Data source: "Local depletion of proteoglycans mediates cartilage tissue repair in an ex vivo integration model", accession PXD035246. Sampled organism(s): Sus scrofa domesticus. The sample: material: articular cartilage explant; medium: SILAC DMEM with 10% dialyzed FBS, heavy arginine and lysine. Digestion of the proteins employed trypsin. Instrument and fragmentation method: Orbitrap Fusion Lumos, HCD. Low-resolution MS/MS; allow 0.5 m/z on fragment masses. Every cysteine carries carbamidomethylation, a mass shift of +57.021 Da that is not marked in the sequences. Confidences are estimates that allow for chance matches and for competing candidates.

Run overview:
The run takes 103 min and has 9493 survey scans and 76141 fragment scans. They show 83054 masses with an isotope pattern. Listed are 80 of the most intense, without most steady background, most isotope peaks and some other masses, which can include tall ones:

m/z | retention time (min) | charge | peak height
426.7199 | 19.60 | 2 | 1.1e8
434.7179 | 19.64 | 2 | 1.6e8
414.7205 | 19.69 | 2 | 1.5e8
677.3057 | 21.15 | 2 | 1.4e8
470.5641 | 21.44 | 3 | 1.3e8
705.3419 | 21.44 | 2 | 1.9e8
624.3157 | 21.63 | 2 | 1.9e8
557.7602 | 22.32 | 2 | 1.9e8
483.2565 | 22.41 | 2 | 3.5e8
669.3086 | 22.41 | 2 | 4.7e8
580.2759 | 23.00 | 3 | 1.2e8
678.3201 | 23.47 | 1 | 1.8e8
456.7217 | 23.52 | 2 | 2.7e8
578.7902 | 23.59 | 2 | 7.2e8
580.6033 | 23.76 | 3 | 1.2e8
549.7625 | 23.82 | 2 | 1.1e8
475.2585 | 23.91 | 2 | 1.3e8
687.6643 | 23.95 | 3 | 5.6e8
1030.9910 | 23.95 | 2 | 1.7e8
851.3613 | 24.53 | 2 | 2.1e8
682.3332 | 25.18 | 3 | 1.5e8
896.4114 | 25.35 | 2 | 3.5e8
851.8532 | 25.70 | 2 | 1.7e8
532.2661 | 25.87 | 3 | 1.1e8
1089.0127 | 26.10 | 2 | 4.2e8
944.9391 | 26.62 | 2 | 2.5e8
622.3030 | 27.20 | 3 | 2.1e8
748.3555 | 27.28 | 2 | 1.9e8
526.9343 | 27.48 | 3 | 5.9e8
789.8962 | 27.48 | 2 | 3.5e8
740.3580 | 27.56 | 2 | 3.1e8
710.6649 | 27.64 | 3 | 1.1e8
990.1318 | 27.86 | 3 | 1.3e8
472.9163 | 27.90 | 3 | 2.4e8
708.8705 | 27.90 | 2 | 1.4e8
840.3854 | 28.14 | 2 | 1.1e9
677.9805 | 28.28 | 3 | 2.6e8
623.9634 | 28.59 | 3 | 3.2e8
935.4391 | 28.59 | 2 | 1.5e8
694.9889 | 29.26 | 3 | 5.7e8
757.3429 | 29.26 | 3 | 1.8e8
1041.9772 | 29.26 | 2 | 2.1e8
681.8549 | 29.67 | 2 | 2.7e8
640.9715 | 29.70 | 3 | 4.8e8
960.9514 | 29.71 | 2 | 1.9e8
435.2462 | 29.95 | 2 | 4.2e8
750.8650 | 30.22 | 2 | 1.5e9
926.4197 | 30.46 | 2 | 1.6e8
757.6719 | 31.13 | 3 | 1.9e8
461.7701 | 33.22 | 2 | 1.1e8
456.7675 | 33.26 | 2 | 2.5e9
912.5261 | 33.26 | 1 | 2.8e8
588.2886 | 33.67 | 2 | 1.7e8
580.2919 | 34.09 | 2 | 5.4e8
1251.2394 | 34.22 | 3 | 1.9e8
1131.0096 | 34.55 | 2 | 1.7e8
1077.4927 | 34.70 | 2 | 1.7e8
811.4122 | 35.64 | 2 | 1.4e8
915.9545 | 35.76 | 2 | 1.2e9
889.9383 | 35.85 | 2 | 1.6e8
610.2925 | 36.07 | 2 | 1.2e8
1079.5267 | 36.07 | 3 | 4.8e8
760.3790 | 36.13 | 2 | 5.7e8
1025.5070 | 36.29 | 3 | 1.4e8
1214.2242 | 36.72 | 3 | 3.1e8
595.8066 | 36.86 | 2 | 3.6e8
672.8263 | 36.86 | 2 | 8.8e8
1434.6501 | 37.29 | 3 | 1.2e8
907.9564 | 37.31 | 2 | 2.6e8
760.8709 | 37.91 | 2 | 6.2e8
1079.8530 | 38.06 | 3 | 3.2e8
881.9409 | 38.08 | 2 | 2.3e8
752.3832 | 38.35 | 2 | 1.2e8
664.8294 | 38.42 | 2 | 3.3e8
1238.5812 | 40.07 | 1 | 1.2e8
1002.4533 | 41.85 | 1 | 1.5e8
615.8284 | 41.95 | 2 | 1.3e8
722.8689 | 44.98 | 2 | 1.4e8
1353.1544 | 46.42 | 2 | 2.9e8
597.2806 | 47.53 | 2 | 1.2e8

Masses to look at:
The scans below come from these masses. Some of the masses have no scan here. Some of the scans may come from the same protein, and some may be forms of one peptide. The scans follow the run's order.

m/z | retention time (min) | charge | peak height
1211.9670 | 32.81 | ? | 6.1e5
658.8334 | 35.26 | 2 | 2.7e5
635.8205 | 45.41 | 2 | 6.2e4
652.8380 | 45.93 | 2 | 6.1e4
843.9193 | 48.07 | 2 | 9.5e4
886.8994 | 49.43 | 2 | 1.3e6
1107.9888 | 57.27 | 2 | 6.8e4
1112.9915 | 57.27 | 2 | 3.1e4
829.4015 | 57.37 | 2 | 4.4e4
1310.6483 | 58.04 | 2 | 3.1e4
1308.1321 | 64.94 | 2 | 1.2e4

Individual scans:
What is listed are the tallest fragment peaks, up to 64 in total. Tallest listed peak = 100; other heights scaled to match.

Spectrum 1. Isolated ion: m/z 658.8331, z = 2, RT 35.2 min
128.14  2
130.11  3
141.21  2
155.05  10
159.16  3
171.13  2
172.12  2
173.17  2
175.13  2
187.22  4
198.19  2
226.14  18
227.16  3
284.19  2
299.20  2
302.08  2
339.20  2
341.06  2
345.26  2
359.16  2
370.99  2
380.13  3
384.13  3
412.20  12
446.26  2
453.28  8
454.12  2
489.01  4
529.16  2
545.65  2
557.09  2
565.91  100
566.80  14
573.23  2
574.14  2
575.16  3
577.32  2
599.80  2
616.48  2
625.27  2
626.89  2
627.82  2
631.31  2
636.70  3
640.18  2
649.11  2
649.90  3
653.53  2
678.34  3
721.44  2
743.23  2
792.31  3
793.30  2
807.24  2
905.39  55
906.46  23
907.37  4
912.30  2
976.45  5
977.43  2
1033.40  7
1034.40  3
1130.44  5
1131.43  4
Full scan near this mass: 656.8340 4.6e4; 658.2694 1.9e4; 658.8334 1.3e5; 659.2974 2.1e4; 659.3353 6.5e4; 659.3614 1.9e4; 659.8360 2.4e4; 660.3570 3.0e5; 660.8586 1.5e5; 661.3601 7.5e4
Best hit: GEPGAP[Oxidation]AFQTGIR
Estimated probability: 0.90
Ions assigned:
565.91: y11^2
905.39: y8
906.46: y8 iso1
412.20: b5
453.28: y8^2
1033.40: y10
1130.44: y11
976.45: y9
1131.43: y11 iso1
1034.40: y10 iso1
649.90: parent-H2O^2
792.31: y7
159.16: a2
384.13: a5
574.14: y5
721.44: y6
341.06: b4
175.13: y1
446.26: y4
743.23: b8
977.43: y9 iso1
793.30: y7 iso1

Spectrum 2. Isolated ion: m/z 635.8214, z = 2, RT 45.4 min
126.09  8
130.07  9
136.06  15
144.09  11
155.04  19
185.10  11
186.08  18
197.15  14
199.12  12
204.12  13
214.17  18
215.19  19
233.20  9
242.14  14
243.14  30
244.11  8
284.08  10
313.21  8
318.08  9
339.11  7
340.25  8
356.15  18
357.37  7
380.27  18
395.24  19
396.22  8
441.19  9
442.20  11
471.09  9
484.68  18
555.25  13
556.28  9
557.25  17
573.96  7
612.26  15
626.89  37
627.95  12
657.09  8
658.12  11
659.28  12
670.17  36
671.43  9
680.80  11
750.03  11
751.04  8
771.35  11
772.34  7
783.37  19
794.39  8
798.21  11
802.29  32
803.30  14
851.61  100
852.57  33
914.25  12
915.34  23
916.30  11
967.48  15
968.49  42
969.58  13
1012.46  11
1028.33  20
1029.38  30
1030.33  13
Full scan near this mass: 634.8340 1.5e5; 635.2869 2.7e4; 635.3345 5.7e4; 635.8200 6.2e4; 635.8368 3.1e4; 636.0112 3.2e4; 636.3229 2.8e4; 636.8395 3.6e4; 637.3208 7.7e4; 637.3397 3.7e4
Best hit: QLDMILDEQR[Label:13C(6)15N(4)]
Estimated probability: 0.99
Ions assigned:
626.89: parent-H2O^2
670.17: y5
1029.38: y8
783.37: y6
214.17: a2
557.25: y4
242.14: b2
1030.33: y8 iso1
1012.46: y8-NH3
185.10: y1
442.20: y3
471.09: b4-NH3
313.21: y2
339.11: b3-H2O

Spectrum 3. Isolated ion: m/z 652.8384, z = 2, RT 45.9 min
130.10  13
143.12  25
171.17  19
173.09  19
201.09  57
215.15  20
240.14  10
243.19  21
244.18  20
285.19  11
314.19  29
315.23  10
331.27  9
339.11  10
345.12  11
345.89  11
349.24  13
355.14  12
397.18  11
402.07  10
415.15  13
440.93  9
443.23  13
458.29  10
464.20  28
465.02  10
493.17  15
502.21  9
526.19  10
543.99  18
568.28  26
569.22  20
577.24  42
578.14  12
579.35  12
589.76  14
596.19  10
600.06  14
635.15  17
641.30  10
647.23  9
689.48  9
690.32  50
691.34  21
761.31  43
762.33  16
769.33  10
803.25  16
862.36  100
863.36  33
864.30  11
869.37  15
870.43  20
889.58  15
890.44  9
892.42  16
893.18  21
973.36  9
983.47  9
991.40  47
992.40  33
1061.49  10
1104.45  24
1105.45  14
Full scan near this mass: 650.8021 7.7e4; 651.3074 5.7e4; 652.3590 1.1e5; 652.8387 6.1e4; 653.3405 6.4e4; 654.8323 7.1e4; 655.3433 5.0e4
Best hit: AELETALLDSSR
Estimated probability: 0.99
Ions assigned:
862.36: y8
201.09: b2
690.32: y6
991.40: y9
761.31: y7
577.24: y5
992.40: y9 iso1
863.36: y8 iso1
314.19: b3
464.20: y4
1104.45: y10
691.34: y6 iso1
173.09: a2
762.33: y7 iso1
1105.45: y10 iso1
415.15: a4
349.24: y3
443.23: b4
578.14: y5 iso1
465.02: y4 iso1
526.19: b5-H2O

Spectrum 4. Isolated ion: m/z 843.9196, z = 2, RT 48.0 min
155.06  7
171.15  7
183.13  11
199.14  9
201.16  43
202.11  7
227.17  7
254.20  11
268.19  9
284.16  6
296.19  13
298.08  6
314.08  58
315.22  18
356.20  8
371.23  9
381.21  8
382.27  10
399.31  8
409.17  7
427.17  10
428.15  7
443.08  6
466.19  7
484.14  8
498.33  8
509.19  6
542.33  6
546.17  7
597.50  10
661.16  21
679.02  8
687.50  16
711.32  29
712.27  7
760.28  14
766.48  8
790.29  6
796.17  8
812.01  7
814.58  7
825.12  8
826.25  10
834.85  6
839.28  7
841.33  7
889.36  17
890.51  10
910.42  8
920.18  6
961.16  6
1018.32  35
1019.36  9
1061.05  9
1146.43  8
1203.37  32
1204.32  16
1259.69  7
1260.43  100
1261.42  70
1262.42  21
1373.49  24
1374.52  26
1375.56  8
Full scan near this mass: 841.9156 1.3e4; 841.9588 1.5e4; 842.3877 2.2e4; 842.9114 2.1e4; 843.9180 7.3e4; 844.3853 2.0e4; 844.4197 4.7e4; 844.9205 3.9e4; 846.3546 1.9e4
Best hit: EALLGGQEEVDEYVK[Label:13C(6)15N(2)]
Estimated probability: 0.99
Ions assigned:
1260.43: y11
1261.42: y11 iso1
314.08: b3
201.16: b2
1018.32: y8
1203.37: y10
1374.52: y12 iso1
1373.49: y12
661.16: y5
889.36: y7
687.50: y12^2
1204.32: y10 iso1
760.28: y6
296.19: b3-H2O
254.20: y2
890.51: y7 iso1
427.17: b4
1019.36: y8 iso1
1146.43: y9
484.14: b5
910.42: b9-NH3
546.17: y4
409.17: b4-H2O
155.06: y1
466.19: b5-H2O
834.85: parent-H2O^2

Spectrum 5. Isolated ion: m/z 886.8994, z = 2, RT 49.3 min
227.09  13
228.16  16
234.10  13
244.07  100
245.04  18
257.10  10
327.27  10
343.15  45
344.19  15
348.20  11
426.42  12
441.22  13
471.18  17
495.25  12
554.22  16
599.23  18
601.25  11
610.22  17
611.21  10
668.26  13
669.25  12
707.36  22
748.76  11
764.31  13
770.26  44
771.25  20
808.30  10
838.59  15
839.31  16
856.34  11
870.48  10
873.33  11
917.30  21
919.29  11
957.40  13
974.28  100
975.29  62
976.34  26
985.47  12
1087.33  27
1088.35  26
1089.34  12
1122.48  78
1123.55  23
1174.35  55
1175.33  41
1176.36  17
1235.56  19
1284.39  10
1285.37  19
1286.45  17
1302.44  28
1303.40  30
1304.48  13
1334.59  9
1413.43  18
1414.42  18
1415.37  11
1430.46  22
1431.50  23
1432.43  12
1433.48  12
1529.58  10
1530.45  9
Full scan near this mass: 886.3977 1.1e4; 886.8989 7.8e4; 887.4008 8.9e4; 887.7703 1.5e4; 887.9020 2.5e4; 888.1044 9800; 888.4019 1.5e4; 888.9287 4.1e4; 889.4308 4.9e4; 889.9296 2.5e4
Best hit: DQVQQSLGFCDFNSK
Estimated probability: 0.99
Ions assigned:
974.28: y8
244.07: b2
975.29: y8 iso1
1174.35: y10
343.15: b3
770.26: y6
1175.33: y10 iso1
1302.44: y11
1087.33: y9
1431.50: y12 iso1
1430.46: y12
917.30: y7
771.25: y6 iso1
1285.37: y11-NH3
1414.42: y12-NH3 iso1
1413.43: y12-NH3
599.23: b5
1286.45: y11-NH3 iso1
610.22: y5
471.18: b4
839.31: b8-NH3
668.26: b6-H2O
227.09: b2-NH3
234.10: y2
985.47: b9-H2O
495.25: y4
348.20: y3
856.34: b8
1529.58: y13
1284.39: y11-H2O
1530.45: y13 iso1

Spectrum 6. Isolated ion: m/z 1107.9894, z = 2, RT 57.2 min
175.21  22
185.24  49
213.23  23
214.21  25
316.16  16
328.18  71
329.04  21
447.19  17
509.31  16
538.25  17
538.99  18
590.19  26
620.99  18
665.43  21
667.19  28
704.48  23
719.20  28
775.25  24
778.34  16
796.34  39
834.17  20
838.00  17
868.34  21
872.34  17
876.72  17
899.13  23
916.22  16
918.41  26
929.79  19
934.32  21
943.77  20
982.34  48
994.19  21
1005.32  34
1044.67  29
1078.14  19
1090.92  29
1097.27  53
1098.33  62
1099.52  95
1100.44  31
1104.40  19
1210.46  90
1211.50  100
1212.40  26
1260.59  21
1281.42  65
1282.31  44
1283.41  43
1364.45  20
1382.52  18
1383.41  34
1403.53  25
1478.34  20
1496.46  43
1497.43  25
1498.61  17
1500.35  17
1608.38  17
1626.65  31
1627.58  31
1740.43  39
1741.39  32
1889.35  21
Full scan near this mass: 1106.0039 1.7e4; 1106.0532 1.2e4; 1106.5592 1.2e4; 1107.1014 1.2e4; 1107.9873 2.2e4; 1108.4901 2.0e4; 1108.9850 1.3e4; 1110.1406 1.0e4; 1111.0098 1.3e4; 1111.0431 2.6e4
Best hit: VIDFDENTALDDAEEESFR
Estimated probability: 0.99
Ions assigned:
1210.46: y10
328.18: b3
1281.42: y11
1097.27: y9
185.24: a2
982.34: y8
1282.31: y11 iso1
1496.46: y13
1740.43: y15
796.34: y6
1005.32: b9
1741.39: y15 iso1
719.20: b6
667.19: y5
590.19: b5
1497.43: y13 iso1
213.23: b2
175.21: y1
934.32: b8
1364.45: y12-H2O
1382.52: y12
538.25: y4
447.19: a4
916.22: b8-H2O
778.34: y6-H2O

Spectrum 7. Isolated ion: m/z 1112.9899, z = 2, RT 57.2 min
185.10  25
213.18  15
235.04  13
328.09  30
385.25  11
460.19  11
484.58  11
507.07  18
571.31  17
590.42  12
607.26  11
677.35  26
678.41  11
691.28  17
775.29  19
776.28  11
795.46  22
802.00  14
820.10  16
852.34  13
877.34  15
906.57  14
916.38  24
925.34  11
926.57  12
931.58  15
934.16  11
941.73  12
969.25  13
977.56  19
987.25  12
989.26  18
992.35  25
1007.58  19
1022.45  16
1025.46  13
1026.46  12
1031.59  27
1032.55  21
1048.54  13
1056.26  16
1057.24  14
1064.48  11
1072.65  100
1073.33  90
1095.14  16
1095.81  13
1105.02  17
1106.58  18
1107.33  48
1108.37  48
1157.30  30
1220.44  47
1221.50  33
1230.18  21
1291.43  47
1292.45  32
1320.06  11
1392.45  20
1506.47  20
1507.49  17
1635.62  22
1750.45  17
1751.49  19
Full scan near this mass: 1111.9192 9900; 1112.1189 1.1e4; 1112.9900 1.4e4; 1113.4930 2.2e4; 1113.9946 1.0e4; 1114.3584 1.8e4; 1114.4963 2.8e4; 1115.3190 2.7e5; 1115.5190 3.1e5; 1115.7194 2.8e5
Relative to scan 6, this peptide measures about 10.00 Da heavier. Shared peaks include scan 6's b2 and b3. Moved by the same mass: that scan's y5 to 677.35, y8 to 992.35, y9 to 1107.33, y10 to 1220.44, y11 to 1291.43.
Best hit: VIDFDENTALDDAEEESFR[Label:13C(6)15N(4)]
Estimated probability: 0.99
Ions assigned:
1107.33: y9
1220.44: y10
1291.43: y11
1221.50: y10 iso1
1292.45: y11 iso1
328.09: b3
677.35: y5
992.35: y8
185.10: a2 or y1
916.38: b8-H2O
1635.62: y14
1506.47: y13
1392.45: y12
691.28: a6
1507.49: y13 iso1
213.18: b2
877.34: y7
678.41: y5 iso1

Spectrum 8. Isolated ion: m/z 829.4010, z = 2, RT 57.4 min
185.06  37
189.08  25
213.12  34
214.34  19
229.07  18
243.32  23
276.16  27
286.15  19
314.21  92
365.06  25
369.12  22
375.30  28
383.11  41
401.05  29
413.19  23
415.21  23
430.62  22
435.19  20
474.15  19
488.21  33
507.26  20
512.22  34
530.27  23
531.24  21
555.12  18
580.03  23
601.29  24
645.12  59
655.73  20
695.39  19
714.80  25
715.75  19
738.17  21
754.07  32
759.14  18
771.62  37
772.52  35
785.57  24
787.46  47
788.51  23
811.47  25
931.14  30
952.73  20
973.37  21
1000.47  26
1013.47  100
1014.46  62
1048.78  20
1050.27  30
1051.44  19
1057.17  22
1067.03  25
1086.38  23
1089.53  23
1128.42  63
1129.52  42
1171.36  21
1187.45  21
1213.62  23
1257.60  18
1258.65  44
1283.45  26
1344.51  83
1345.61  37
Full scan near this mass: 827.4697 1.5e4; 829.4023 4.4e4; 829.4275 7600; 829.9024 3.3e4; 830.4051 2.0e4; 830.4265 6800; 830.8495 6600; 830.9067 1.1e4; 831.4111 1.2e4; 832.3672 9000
Best hit: DPTSEDPEWILVEK
Estimated probability: 0.99
Ions assigned:
1013.47: y8
314.21: b3
1344.51: y11
1128.42: y9
1014.46: y8 iso1
645.12: b6
787.46: y6
1129.52: y9 iso1
383.11: b4-H2O
771.62: y13^2
185.06: a2
1345.61: y11 iso1
512.22: b5-H2O
213.12: b2
488.21: y4
401.05: b4
375.30: y3
276.16: y2
1283.45: b11
601.29: y5
788.51: y6 iso1
530.27: b5
1057.17: b9
507.26: y8^2
286.15: a3
1257.60: y10

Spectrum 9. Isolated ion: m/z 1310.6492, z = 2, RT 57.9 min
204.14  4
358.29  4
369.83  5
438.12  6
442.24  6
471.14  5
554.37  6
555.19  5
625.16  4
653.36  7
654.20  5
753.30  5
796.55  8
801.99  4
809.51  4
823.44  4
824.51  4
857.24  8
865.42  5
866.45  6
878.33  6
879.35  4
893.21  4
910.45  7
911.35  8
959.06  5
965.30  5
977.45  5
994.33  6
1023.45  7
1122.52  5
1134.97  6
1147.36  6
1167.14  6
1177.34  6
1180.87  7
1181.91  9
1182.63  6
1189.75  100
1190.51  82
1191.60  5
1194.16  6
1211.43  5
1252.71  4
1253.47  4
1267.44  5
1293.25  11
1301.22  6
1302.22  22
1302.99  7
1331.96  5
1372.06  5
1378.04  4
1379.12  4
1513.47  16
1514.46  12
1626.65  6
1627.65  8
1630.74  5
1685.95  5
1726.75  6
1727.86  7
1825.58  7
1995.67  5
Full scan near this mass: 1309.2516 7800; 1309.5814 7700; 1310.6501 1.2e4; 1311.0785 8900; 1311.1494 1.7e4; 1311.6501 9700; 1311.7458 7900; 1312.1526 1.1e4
Best hit: QNPPTSGNVVIFDEVITNQEGAYK
Estimated probability: 0.90
Ions assigned:
1189.75: y22^2
1513.47: y13
1514.46: y13 iso1
1023.45: y9
910.45: y8
994.33: b10
1626.65: y14
878.33: b9-NH3
438.12: y4
977.45: b10-NH3
1122.52: y10
879.35: b9-NH3 iso1
625.16: b6
809.51: y7
893.21: y8-NH3

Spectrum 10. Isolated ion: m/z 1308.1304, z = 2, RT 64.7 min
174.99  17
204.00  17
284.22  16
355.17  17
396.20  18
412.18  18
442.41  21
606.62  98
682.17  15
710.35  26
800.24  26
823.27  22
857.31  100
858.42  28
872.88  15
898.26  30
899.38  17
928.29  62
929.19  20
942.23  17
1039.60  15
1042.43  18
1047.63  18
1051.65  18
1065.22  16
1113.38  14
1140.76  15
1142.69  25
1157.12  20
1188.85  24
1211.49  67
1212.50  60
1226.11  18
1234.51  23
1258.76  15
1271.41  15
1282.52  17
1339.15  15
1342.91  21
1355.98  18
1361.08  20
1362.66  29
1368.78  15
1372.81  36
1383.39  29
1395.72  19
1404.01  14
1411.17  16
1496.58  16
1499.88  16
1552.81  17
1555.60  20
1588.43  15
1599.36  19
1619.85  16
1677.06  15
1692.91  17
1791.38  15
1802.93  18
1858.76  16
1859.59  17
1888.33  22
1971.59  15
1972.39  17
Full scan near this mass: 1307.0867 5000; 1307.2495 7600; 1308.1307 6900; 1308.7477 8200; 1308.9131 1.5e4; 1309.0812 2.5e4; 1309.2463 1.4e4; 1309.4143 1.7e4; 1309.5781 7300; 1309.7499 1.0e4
Best hit: LSEAEILENQDLFLTSEATDYGR as its M+1 isotope
Estimated probability: 0.40
Other candidates: something unlisted - 0.60
Ions assigned:
1372.81: y12
898.26: y8
1859.59: y16 iso1
899.38: y8 iso1
174.99: y1
1858.76: y16
682.17: y6

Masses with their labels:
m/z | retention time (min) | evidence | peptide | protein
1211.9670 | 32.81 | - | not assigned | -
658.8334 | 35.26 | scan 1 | GEPGAP[Oxidation]AFQTGIR | C1QA
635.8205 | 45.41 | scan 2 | QLDMILDEQR[Label:13C(6)15N(4)] | LMAN1
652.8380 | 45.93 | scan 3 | AELETALLDSSR | Glypican-1 (A0A480Z1Y8)
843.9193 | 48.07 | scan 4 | EALLGGQEEVDEYVK[Label:13C(6)15N(2)] | RCN2
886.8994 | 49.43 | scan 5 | DQVQQSLGFCDFNSK | C1QA
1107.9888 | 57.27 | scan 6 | VIDFDENTALDDAEEESFR | RCN2
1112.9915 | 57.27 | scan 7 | VIDFDENTALDDAEEESFR[Label:13C(6)15N(4)] | RCN2
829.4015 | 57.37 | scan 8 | DPTSEDPEWILVEK | a variant or close relative of RCN2
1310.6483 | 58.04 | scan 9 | QNPPTSGNVVIFDEVITNQEGAYK | C1QA
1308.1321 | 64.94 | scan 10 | LSEAEILENQDLFLTSEATDYGR as its M+1 isotope (only a guess) | RCN2, if the peptide is right

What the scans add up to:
- Scans 1, 5 and 9: 3 peptides of Complement C1q subcomponent subunit A (C1QA, Q69DL0). These scans cover residues 54-66, 124-147 and 183-197 of its 247 residues.
- Scans 4, 6, 7 and 8: 3 peptides of Reticulocalbin-2 (RCN2, A0A4X1TWE4) or of its close relatives. Scan 10 may belong here too.